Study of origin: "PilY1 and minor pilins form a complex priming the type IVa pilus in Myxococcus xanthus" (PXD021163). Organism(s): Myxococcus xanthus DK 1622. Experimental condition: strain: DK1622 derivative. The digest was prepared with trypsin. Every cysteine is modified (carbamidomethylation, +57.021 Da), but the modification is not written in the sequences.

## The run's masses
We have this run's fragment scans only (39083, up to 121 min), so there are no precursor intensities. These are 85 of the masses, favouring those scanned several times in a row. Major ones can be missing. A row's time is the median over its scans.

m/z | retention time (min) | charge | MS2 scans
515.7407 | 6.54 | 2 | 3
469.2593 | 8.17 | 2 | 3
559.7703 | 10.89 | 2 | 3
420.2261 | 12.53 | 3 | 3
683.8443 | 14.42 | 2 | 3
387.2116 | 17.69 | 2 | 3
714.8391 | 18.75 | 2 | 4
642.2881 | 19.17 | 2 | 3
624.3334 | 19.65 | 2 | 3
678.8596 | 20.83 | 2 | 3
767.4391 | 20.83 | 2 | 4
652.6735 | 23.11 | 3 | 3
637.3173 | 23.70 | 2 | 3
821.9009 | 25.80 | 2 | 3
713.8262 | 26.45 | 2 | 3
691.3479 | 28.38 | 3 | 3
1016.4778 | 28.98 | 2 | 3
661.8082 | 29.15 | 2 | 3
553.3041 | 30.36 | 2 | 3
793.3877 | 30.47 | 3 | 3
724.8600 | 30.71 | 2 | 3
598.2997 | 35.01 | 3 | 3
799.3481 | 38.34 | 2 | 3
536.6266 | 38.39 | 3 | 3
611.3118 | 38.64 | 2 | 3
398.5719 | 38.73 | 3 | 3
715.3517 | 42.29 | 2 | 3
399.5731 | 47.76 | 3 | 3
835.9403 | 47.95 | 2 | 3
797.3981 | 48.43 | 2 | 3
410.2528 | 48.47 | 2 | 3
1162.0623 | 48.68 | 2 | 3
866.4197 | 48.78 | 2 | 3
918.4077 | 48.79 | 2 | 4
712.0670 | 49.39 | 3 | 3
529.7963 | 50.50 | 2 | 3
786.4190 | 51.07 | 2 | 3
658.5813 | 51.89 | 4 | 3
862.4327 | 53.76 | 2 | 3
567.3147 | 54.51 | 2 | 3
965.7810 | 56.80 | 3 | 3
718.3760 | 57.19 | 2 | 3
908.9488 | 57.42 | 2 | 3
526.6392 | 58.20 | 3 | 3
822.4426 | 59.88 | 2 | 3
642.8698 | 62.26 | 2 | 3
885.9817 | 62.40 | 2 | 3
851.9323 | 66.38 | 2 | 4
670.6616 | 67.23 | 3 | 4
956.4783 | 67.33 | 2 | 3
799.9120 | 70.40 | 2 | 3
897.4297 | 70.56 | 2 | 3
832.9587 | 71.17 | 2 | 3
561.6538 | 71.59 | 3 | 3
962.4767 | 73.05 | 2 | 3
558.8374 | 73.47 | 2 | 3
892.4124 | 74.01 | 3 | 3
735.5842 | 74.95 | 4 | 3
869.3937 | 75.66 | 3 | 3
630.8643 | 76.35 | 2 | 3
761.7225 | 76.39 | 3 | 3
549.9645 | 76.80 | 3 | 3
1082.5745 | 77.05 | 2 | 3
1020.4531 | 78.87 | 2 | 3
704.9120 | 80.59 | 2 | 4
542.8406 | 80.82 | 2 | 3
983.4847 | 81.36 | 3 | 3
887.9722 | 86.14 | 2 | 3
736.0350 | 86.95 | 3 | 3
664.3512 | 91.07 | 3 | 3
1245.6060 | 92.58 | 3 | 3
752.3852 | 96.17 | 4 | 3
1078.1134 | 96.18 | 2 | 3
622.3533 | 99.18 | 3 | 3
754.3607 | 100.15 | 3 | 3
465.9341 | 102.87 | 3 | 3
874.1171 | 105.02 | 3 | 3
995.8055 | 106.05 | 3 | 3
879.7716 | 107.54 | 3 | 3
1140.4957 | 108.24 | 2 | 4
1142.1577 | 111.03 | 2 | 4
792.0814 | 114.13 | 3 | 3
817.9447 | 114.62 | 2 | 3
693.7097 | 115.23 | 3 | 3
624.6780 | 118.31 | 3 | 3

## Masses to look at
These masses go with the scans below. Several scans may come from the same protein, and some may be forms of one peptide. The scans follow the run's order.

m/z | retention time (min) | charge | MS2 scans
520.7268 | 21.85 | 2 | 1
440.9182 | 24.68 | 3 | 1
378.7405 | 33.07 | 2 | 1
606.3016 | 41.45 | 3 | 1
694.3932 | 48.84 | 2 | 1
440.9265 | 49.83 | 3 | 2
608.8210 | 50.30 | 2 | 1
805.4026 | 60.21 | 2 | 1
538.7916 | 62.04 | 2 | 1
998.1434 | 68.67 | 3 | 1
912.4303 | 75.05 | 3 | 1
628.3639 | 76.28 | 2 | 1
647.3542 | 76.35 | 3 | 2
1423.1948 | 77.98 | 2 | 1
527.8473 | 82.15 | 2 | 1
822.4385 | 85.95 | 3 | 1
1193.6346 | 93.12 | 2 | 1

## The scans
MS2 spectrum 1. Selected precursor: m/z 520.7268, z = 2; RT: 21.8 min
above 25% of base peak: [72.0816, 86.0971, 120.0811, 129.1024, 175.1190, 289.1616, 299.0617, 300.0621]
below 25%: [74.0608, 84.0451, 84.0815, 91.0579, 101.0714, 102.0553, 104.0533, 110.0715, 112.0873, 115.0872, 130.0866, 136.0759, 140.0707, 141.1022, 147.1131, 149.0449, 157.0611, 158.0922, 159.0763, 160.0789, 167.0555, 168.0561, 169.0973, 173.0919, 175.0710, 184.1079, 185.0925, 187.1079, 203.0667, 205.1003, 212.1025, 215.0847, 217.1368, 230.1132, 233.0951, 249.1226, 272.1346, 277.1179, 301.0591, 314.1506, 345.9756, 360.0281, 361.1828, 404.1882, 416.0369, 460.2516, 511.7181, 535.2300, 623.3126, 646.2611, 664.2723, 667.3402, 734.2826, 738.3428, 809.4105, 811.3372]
Proposed sequence: QTFEMDNR, high, 99%
Source protein: ATPase AAA-type core domain-containing protein (MXAN_2986, Q1D828)
Matched peaks:
74.0608: Imm-T
84.0451: Imm-E-H2O
101.0714: a1
102.0553: Imm-E
104.0533: Imm-M
112.0873: Imm-R-NH3
120.0811: Imm-F
158.0922: y1-NH3
175.1190: y1
212.1025: b2-H2O
230.1132: b2
272.1346: y2-NH3
289.1616: y2
404.1882: y3
511.7181: prec-H2O 2+
535.2300: y4
646.2611: y5-H2O
664.2723: y5
734.2826: b6-H2O
811.3372: y6

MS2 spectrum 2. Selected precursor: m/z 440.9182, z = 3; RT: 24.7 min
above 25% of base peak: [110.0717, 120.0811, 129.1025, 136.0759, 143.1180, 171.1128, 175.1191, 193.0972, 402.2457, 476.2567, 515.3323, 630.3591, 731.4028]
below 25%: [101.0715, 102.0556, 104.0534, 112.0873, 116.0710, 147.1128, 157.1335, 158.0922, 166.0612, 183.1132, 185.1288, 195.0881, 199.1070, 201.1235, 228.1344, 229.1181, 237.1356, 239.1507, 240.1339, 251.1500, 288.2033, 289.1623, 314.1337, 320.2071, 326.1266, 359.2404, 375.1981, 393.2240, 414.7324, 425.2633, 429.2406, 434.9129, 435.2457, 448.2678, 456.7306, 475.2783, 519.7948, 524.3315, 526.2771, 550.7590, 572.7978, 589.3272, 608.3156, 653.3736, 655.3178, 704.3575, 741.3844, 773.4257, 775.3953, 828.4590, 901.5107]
Proposed sequence: QKVHPTDLLNR, high, 99%
Source protein: ATPase AAA-type core domain-containing protein (MXAN_2986, Q1D828)
Matched peaks:
101.0715: a1
110.0717: Imm-H
112.0873: Imm-R-NH3
120.0811: b2-H2O 2+
158.0922: y1-NH3
175.1191: y1
239.1507: b2-H2O
240.1339: b2-NH3
289.1623: y2
314.1337: int(PTD)
402.2457: y3
414.7324: y7 2+
434.9129: prec-H2O 3+
435.2457: prec-NH3 3+
475.2783: b4-H2O
515.3323: y4
630.3591: y5
731.4028: y6
828.4590: y7

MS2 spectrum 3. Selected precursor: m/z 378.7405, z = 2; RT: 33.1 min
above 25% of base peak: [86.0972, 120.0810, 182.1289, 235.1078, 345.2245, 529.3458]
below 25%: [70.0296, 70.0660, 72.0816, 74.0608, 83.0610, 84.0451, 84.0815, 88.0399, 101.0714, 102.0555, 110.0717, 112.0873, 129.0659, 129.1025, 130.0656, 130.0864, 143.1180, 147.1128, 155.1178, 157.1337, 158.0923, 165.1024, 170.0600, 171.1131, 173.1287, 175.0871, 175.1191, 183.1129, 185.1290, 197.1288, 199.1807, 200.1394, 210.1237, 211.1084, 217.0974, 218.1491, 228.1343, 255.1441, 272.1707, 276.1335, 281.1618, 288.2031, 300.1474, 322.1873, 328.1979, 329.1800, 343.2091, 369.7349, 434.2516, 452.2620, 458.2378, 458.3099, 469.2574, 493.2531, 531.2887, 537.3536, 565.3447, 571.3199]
Proposed sequence: QVALGLR, high, 99%
Source protein: histidine kinase (asgA, Q1D8Y4)
Matched peaks:
72.0816: Imm-V
84.0451: Imm-Q-NH3
86.0972: Imm-L/I
101.0714: a1
112.0873: Imm-R-NH3
143.1180: int(VA-CO)
157.1337: int(AL-CO)
158.0923: y1-NH3
171.1131: int(VA)
175.1191: y1
185.1290: int(AL)
200.1394: a2
210.1237: b2-H2O
211.1084: b2-NH3
228.1343: b2
281.1618: b3-H2O
288.2031: y2
328.1979: y3-NH3
345.2245: y3
369.7349: prec-H2O 2+
458.3099: y4
529.3458: y5

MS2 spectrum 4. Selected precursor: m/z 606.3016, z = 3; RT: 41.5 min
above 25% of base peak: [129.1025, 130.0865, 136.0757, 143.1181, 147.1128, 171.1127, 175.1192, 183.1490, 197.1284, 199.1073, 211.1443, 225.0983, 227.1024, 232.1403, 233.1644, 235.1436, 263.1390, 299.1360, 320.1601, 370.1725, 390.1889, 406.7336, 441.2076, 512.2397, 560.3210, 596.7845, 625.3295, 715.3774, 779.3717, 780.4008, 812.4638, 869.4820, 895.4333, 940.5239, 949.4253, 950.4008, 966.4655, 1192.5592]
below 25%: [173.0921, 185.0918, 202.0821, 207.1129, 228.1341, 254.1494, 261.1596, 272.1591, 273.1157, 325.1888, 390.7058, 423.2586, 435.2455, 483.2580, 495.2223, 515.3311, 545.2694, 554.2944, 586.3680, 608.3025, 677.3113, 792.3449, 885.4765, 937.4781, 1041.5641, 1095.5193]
Proposed sequence: no reliable match

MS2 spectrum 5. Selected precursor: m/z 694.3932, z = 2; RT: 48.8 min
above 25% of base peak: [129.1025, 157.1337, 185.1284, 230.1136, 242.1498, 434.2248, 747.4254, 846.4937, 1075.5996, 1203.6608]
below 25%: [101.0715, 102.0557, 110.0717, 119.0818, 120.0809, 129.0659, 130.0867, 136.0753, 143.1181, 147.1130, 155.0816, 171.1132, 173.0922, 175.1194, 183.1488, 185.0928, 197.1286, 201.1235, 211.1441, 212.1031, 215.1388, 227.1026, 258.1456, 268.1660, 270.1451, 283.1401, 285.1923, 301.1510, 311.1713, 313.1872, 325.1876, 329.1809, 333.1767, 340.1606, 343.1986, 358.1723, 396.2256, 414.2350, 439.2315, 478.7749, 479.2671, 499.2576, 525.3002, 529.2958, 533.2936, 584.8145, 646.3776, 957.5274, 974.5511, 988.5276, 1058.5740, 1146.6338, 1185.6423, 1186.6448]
Proposed sequence: ALGATQVTLVTGEK, high, 99%
Source protein: Iron ABC transporter (MXAN_6081, Q1CZF7)
Matched peaks:
101.0715: Imm-Q
102.0557: Imm-E
129.0659: int(GA)
129.1025: y1-H2O
130.0867: y1-NH3
143.1181: int(LG-CO)
147.1130: y1
155.0816: int(AT-H2O)
157.1337: a2
171.1132: int(LG)
173.0922: int(AT)
185.1284: b2
197.1286: int(TL-H2O)
201.1235: int(VT)
212.1031: int(TQ-H2O)
215.1388: int(TL)
230.1136: int(TQ)
242.1498: b3
258.1456: y2-H2O
283.1401: int(ATQ-H2O)
285.1923: a4
301.1510: int(ATQ)
311.1713: int(TQV-H2O)
313.1872: b4
329.1809: int(TQV)
333.1767: y3
343.1986: int(LGAT)
358.1723: int(GATQ)
396.2256: b5-H2O
414.2350: b5
434.2248: y4
478.7749: y9-H2O 2+
479.2671: y9-NH3 2+
529.2958: y10-H2O 2+
533.2936: y5
646.3776: y6
747.4254: y7
846.4937: y8
957.5274: y9-NH3
974.5511: y9
1058.5740: y10-NH3
1075.5996: y10
1146.6338: y11
1185.6423: y12-H2O
1186.6448: y12-H2O isotope
1203.6608: y12

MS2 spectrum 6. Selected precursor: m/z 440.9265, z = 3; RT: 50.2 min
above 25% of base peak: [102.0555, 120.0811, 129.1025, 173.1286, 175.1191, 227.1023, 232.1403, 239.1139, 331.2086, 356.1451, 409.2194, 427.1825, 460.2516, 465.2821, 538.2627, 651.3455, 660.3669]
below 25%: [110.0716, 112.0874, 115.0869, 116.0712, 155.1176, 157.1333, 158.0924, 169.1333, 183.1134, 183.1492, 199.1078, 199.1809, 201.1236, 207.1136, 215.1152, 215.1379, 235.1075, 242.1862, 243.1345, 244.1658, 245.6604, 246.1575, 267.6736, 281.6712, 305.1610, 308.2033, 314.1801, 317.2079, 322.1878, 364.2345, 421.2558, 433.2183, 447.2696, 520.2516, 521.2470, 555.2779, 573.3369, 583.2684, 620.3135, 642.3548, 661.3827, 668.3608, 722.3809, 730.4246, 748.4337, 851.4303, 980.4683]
Proposed sequence: LIHTPVSLEVGR, high, 99%
Source protein: ATPase AAA-type core domain-containing protein (MXAN_2986, Q1D828)
Matched peaks:
102.0555: Imm-E
110.0716: Imm-H
112.0874: Imm-R-NH3
158.0924: y1-NH3
175.1191: y1
199.1809: a2
215.1152: y2-NH3
232.1403: y2
281.6712: b5 2+
314.1801: y3-NH3
331.2086: y3
364.2345: b3
447.2696: b4-H2O
460.2516: y4
465.2821: b4
573.3369: y5
642.3548: y6-H2O
660.3669: y6
730.4246: b7-H2O
748.4337: b7
Probably co-isolated: LKPEEALESFR [z=3] - b2 242.1862, y2 322.1878, y3 409.2194, y4 538.2627, y5 651.3455, b6 668.3608, y6 722.3809, y7 851.4303, y8 980.4683

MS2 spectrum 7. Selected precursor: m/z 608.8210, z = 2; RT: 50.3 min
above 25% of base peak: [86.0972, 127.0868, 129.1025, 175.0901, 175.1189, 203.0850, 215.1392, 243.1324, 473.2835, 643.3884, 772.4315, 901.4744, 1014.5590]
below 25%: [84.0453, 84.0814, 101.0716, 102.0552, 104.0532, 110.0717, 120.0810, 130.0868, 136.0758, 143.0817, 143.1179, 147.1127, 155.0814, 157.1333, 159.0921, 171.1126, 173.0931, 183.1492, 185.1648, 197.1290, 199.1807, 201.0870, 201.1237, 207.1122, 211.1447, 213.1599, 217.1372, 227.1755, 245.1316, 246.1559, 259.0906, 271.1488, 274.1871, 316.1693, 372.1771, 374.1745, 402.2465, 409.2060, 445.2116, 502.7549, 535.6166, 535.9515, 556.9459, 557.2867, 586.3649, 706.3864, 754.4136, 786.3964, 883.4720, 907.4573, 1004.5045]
Proposed sequence: AMLEEGLAQVR, high, 99%
Source protein: Conserved domain protein (MXAN_2601, Q1D953)
Matched peaks:
84.0453: Imm-E-H2O
86.0972: Imm-L/I
101.0716: Imm-Q
102.0552: Imm-E
104.0532: Imm-M
143.1179: int(GL-CO)
171.1126: int(GL)
175.0901: a2
175.1189: y1
203.0850: b2
215.1392: int(LE-CO)
217.1372: int(ML-CO)
243.1324: int(LE)
245.1316: int(ML)
259.0906: int(EE)
274.1871: y2
316.1693: b3
372.1771: int(LEE)
374.1745: int(MLE)
402.2465: y3
445.2116: b4
473.2835: y4
586.3649: y5
643.3884: y6
754.4136: y7-H2O
772.4315: y7
883.4720: y8-H2O
901.4744: y8
1014.5590: y9

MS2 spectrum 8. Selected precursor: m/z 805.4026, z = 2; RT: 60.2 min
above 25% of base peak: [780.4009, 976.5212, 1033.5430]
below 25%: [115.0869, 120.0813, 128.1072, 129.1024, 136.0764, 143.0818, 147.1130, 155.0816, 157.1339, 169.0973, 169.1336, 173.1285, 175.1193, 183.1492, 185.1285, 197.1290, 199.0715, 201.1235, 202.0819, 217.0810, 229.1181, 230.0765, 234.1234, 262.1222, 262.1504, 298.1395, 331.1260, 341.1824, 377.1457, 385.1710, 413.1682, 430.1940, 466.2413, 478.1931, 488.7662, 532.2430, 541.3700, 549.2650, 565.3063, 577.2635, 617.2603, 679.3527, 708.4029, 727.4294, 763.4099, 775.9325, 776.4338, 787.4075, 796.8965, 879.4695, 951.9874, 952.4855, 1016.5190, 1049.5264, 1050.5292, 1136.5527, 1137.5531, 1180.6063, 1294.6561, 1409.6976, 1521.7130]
Proposed sequence: VTDNFGPVTNVGFSR, high, 99%
Source protein: Uncharacterized protein (MXAN_7464, Q1CVK5)
Matched peaks:
120.0813: Imm-F
155.0816: int(GP)
169.1336: int(PV-CO)
173.1285: a2
175.1193: y1
197.1290: int(PV)
199.0715: int(TD-H2O)
201.1235: b2
202.0819: int(DN-CO)
217.0810: int(TD)
230.0765: int(DN)
262.1504: y2
298.1395: b3-H2O
331.1260: int(TDN)
377.1457: int(DNF)
413.1682: b4-NH3
430.1940: b4
466.2413: y4
478.1931: int(TDNF)
488.7662: y9 2+
549.2650: a5
565.3063: y5
577.2635: b5
617.2603: b6-NH3
679.3527: y6
780.4009: y7
796.8965: prec-NH3 2+
879.4695: y8
976.5212: y9
1016.5190: y10-NH3
1033.5430: y10
1180.6063: y11
1294.6561: y12

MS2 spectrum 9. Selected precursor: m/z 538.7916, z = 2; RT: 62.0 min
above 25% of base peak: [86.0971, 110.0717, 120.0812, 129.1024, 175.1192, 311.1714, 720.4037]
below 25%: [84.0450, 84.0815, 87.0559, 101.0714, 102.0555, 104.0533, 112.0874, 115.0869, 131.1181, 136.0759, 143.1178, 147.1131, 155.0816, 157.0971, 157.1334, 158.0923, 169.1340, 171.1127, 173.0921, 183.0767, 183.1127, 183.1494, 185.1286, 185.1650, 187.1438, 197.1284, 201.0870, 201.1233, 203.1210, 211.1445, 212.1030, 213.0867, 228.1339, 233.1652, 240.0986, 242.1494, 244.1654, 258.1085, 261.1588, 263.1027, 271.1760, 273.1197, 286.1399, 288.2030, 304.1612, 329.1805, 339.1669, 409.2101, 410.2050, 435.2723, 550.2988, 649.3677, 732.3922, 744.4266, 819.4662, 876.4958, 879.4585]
Proposed sequence: EAGVAVDFLR, high, 99%
Source protein: Conserved domain protein (MXAN_2601, Q1D953)
Matched peaks:
84.0450: Imm-E-H2O
86.0971: Imm-L/I
102.0555: a1
112.0874: Imm-R-NH3
120.0812: Imm-F
129.1024: int(GV-CO)
143.1178: int(VA-CO)
157.0971: int(GV)
158.0923: y1-NH3
171.1127: int(VA)
173.0921: a2
175.1192: y1
183.0767: b2-H2O
201.0870: b2
228.1339: int(AGV)
233.1652: int(FL-CO)
240.0986: b3-H2O
258.1085: b3
261.1588: int(FL)
263.1027: int(DF)
271.1760: y2-NH3
286.1399: int(AVD)
288.2030: y2
339.1669: b4-H2O
410.2050: b5-H2O
435.2723: y3
550.2988: y4
649.3677: y5
720.4037: y6
819.4662: y7
876.4958: y8

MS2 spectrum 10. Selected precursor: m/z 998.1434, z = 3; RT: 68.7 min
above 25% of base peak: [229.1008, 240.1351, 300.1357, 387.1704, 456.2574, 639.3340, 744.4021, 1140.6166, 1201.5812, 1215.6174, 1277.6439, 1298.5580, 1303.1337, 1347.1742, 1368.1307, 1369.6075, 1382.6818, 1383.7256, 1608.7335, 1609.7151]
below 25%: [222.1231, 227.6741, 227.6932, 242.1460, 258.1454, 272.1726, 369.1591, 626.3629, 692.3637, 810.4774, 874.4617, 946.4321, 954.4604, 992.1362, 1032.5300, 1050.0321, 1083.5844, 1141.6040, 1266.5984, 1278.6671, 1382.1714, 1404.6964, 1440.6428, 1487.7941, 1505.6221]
Proposed sequence: EKGFEGMDTYSPYPLHGGSEALGLPPSR, fairly high, 90%
Source protein: Iron ABC transporter (MXAN_6081, Q1CZF7)
Matched peaks:
240.1351: b2-H2O
258.1454: b2
456.2574: y4
626.3629: y6
639.3340: y13 2+
744.4021: y15 2+
810.4774: y8
874.4617: y17 2+
946.4321: b17-H2O 2+
992.1362: prec-H2O 3+
1050.0321: y20 2+
1083.5844: y11
1140.6166: y12
1201.5812: y23 2+
1277.6439: y13
1368.1307: y26 2+
1487.7941: y15
1505.6221: b13

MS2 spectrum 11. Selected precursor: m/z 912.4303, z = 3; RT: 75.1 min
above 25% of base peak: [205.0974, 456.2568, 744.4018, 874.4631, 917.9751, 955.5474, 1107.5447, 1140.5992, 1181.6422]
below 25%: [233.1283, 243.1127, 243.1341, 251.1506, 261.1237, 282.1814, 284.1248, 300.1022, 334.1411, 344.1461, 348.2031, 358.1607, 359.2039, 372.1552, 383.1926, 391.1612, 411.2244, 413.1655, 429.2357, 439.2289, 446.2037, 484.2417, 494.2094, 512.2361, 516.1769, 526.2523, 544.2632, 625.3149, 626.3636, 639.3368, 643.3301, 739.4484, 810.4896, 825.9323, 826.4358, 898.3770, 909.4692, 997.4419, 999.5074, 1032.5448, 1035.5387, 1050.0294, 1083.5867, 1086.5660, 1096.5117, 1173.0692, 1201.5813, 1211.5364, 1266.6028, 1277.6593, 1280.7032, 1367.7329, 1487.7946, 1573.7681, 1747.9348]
Compared with scan 10, the neutral mass is about 257.14 Da lighter. The peaks in common include that scan's y12, y13, y13 2+, y15, y15 2+, y17 2+, y20 2+ and y23 2+.
Proposed sequence: GFEGMDTYSPYPLHGGSEALGLPPSR, high, 99%
Source protein: Iron ABC transporter (MXAN_6081, Q1CZF7)
Matched peaks:
205.0974: b2
233.1283: int(PY-CO)
251.1506: int(LH)
261.1237: int(PY)
334.1411: b3
348.2031: int(PLH)
359.2039: y3
391.1612: b4
439.2289: y4-NH3
456.2568: y4
626.3636: y6
639.3368: y13 2+
739.4484: y7
744.4018: y15 2+
810.4896: y8
825.9323: y16 2+
826.4358: y16 2+ isotope
874.4631: y17 2+
909.4692: y18-NH3 2+
917.9751: y18 2+
999.5074: y19 2+
1050.0294: y20 2+
1083.5867: y11
1107.5447: y21 2+
1140.5992: y12
1173.0692: y22 2+
1201.5813: y23 2+
1277.6593: y13
1487.7946: y15
1747.9348: y17
Probably co-isolated: IEDVSVPEPGEGELLLK [z=2] - b2 243.1341, b3 358.1607, b5 544.2632, b6 643.3301, y9 955.5474, y11 1181.6422, y12 1280.7032

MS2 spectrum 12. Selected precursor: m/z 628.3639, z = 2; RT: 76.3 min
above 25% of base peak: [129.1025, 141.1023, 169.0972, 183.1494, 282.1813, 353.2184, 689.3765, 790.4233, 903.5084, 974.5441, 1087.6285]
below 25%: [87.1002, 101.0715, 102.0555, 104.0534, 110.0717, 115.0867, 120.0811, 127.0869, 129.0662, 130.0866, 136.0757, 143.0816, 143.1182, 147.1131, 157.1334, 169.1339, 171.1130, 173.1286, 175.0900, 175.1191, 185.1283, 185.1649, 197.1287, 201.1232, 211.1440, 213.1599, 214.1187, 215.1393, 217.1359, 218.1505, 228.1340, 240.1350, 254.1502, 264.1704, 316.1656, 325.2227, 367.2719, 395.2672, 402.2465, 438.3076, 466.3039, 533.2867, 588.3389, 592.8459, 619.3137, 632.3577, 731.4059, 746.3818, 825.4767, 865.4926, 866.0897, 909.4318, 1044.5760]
Proposed sequence: APLAITGVMNLR, high, 99%
Source protein: Fibril biogenesis regulator DifC (difC, Q1CXR2)
Matched peaks:
104.0534: Imm-M
141.1023: a2
157.1334: int(LA-CO)
169.0972: b2
175.1191: y1
183.1494: int(PL-CO)
185.1283: int(LA)
197.1287: int(IT-H2O)
211.1440: int(PL)
215.1393: int(IT)
228.1340: int(NL)
264.1704: b3-H2O
282.1813: b3
325.2227: a4
353.2184: b4
395.2672: int(PLAI)
402.2465: y3
438.3076: a5
466.3039: b5
533.2867: y4
592.8459: y11 2+
632.3577: y5
689.3765: y6
790.4233: y7
903.5084: y8
974.5441: y9
1087.6285: y10

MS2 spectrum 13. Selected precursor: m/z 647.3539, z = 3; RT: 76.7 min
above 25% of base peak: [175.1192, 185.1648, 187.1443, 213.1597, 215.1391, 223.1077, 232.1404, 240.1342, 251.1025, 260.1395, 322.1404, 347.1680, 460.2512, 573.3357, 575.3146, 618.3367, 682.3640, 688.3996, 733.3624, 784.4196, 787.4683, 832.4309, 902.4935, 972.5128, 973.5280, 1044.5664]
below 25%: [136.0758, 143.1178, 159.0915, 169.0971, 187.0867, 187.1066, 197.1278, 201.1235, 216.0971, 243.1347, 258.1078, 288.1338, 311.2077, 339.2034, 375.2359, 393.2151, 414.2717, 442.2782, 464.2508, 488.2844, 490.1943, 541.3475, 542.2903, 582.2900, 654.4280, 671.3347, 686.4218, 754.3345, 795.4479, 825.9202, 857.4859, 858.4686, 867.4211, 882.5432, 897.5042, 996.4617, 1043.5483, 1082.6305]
Proposed sequence: no confident match
Part of the spectrum fits: EIPAAVGGEDGIVDGWTVR [z=3] - y1 175.1192, b2 243.1347, y3 375.2359, y5 618.3367, y6 733.3624, y7 832.4309, b11 996.4617

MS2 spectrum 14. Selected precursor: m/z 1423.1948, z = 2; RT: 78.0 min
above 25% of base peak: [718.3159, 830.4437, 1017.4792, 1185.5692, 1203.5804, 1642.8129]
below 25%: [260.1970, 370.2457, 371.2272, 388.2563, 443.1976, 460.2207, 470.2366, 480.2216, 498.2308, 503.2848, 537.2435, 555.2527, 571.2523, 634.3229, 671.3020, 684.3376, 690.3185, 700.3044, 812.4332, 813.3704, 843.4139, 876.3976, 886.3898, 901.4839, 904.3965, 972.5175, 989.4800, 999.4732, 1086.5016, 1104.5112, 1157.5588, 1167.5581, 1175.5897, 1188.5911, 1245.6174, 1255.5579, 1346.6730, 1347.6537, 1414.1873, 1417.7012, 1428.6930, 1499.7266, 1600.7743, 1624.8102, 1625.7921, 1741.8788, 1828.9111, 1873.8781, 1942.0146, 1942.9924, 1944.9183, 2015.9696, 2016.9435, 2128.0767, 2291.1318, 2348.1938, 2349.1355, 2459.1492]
Proposed sequence: TASTHGYWLSVPQATGTDAAPVMDQLK, high, 99%
Source protein: Iron ABC transporter (MXAN_6081, Q1CZF7)
Matched peaks:
260.1970: y2
370.2457: y3-H2O
371.2272: y3-NH3
388.2563: y3
443.1976: int(PVMD)
470.2366: a5
480.2216: b5-H2O
498.2308: b5
503.2848: y4
537.2435: b6-H2O
555.2527: b6
571.2523: int(PVMDQ)
634.3229: y5
684.3376: int(PVMDQL)
690.3185: a7
700.3044: b7-H2O
718.3159: b7
812.4332: y7-H2O
830.4437: y7
876.3976: a8
886.3898: b8-H2O
901.4839: y8
904.3965: b8
972.5175: y9
989.4800: a9
999.4732: b9-H2O
1017.4792: b9
1086.5016: b10-H2O
1104.5112: b10
1175.5897: a11
1185.5692: b11-H2O
1188.5911: y11
1203.5804: b11
1245.6174: y12
1346.6730: y13
1414.1873: prec-H2O 2+
1417.7012: y14
1428.6930: b13
1499.7266: b14
1600.7743: b15
1624.8102: y16-H2O
1625.7921: y16-NH3
1642.8129: y16
1741.8788: y17
1828.9111: y18
1873.8781: b18
1944.9183: b19
2128.0767: y20
2291.1318: y21

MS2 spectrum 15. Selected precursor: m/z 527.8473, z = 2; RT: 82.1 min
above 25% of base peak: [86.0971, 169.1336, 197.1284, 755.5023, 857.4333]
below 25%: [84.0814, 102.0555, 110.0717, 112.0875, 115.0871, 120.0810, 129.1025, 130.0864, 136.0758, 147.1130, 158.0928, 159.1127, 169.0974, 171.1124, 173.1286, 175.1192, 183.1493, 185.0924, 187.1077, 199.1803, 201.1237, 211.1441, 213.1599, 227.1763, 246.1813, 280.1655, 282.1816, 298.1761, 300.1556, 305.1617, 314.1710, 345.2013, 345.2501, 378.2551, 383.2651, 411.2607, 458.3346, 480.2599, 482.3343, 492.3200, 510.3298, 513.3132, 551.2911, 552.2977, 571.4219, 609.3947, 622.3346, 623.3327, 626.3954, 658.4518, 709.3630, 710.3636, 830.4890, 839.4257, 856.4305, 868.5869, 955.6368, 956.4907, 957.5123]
Proposed sequence: VSLPSLLVVK, high, 99%
Source protein: Conserved domain protein (MXAN_2601, Q1D953)
Matched peaks:
84.0814: Imm-K-NH3
86.0971: Imm-L/I
129.1025: y1-H2O
130.0864: y1-NH3
147.1130: y1
159.1127: a2
169.0974: b2-H2O
187.1077: b2
246.1813: y2
280.1655: int(SLP-H2O)
282.1816: b3-H2O
298.1761: int(SLP)
345.2501: y3
378.2551: y7 2+
411.2607: int(LPSL)
458.3346: y4
510.3298: int(PSLLV)
571.4219: y5
609.3947: int(PSLLVV)
658.4518: y6
755.5023: y7
868.5869: y8

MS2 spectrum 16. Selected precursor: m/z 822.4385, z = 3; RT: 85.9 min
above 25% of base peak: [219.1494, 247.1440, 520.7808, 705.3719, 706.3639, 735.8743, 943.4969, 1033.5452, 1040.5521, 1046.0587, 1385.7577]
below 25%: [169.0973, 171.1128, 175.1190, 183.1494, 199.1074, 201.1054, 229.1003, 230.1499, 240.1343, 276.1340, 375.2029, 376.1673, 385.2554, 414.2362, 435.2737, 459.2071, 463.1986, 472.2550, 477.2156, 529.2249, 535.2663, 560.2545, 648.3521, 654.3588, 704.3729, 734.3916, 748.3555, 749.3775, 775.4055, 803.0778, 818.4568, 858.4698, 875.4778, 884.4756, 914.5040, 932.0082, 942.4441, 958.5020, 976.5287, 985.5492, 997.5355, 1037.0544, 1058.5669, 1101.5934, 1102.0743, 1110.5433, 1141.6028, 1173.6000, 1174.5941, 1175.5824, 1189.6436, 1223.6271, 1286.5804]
Proposed sequence: VFQPMFTTKPVGVGTGLGLSICR, high, 99%
Source protein: histidine kinase (asgA, Q1D8Y4)
Matched peaks:
171.1128: int(GL)
175.1190: y1
201.1054: int(PM-CO)
219.1494: a2
229.1003: int(PM)
230.1499: int(TK)
247.1440: b2
276.1340: int(FQ)
375.2029: b3
376.1673: int(PMF)
472.2550: b4
477.2156: int(PMFT)
535.2663: y4
648.3521: y5
705.3719: y6
706.3639: int(PMFTTK)
818.4568: y7
858.4698: y17 2+
875.4778: y8
932.0082: y18 2+
976.5287: y9
997.5355: y19 2+
1033.5452: y10
1037.0544: y20-H2O 2+
1046.0587: y20 2+
1189.6436: y12
1385.7577: y14

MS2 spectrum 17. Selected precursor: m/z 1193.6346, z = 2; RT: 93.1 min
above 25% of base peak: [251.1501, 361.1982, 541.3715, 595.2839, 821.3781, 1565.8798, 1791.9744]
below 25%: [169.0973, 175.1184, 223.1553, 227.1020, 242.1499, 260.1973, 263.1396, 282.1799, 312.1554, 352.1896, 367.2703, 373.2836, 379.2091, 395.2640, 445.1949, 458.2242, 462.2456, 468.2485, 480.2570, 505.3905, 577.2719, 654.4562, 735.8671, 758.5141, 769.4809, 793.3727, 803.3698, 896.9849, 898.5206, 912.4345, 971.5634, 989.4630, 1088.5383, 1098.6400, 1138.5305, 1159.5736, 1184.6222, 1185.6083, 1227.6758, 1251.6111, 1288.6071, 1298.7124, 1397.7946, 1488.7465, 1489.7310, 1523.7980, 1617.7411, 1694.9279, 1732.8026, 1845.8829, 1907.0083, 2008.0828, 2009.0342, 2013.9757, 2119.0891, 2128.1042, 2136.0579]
Proposed sequence: HLQTDPEPAVAETVEDLPALIK, high, 99%
Source protein: histidine kinase (asgA, Q1D8Y4)
Matched peaks:
169.0973: int(PA)
223.1553: a2
227.1020: int(PE)
242.1499: int(LQ)
251.1501: b2
260.1973: y2
282.1799: int(LPA)
361.1982: b3-H2O
373.2836: y3
379.2091: b3
395.2640: int(LPAL)
445.1949: int(TVED)
458.2242: int(LQTD)
462.2456: b4-H2O
468.2485: int(PAVAE)
480.2570: b4
541.3715: y5
577.2719: b5-H2O
595.2839: b5
654.4562: y6
735.8671: b14-H2O 2+
769.4809: y7
803.3698: b7-H2O
821.3781: b7
898.5206: y8
989.4630: b9
1088.5383: b10
1098.6400: y10
1159.5736: b11
1184.6222: prec-H2O 2+
1227.6758: y11
1288.6071: b12
1298.7124: y12
1397.7946: y13
1488.7465: b14
1565.8798: y15
1694.9279: y16
1732.8026: b16
1791.9744: y17
1845.8829: b17
1907.0083: y18
2013.9757: b19
2119.0891: y20-NH3

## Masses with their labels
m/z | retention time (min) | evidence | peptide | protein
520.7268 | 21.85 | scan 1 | QTFEMDNR | ATPase AAA-type core domain-containing protein (Q1D828)
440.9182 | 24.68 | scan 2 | QKVHPTDLLNR | ATPase AAA-type core domain-containing protein (Q1D828)
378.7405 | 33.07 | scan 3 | QVALGLR | asgA
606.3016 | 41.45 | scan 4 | unlabelled | -
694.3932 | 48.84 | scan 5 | ALGATQVTLVTGEK | Iron ABC transporter (Q1CZF7)
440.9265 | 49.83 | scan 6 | LIHTPVSLEVGR | ATPase AAA-type core domain-containing protein (Q1D828)
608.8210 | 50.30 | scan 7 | AMLEEGLAQVR | Conserved domain protein (Q1D953)
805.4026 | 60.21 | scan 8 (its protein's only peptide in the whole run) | VTDNFGPVTNVGFSR | Uncharacterized protein (Q1CVK5) (rests on one peptide)
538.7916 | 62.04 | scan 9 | EAGVAVDFLR | Conserved domain protein (Q1D953)
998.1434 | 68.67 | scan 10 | EKGFEGMDTYSPYPLHGGSEALGLPPSR | Iron ABC transporter (Q1CZF7)
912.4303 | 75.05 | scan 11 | GFEGMDTYSPYPLHGGSEALGLPPSR | Iron ABC transporter (Q1CZF7)
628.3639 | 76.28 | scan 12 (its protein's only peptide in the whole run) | APLAITGVMNLR | difC (rests on one peptide)
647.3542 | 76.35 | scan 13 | unlabelled | -
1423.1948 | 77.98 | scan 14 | TASTHGYWLSVPQATGTDAAPVMDQLK | Iron ABC transporter (Q1CZF7)
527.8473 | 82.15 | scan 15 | VSLPSLLVVK | Conserved domain protein (Q1D953)
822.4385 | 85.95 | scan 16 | VFQPMFTTKPVGVGTGLGLSICR | asgA
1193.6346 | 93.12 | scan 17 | HLQTDPEPAVAETVEDLPALIK | asgA

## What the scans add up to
- Scans 1, 2 and 6: 3 peptides of ATPase AAA-type core domain-containing protein (MXAN_2986, Q1D828). These scans cover residues 221-232, 239-246 and 298-308 of its 446 residues.
- Scans 3, 16 and 17: 3 peptides of histidine kinase (asgA, Q1D8Y4). These scans cover residues 188-209, 220-226 and 331-353 of its 385 residues.
- Scans 5, 10, 11 and 14: 4 peptides of Iron ABC transporter (MXAN_6081, Q1CZF7). These scans cover residues 29-56 and 140-180 of its 181 residues.
- Scans 7, 9 and 15: 3 peptides of Conserved domain protein (MXAN_2601, Q1D953). These scans cover residues 78-98 and 187-196 of its 206 residues.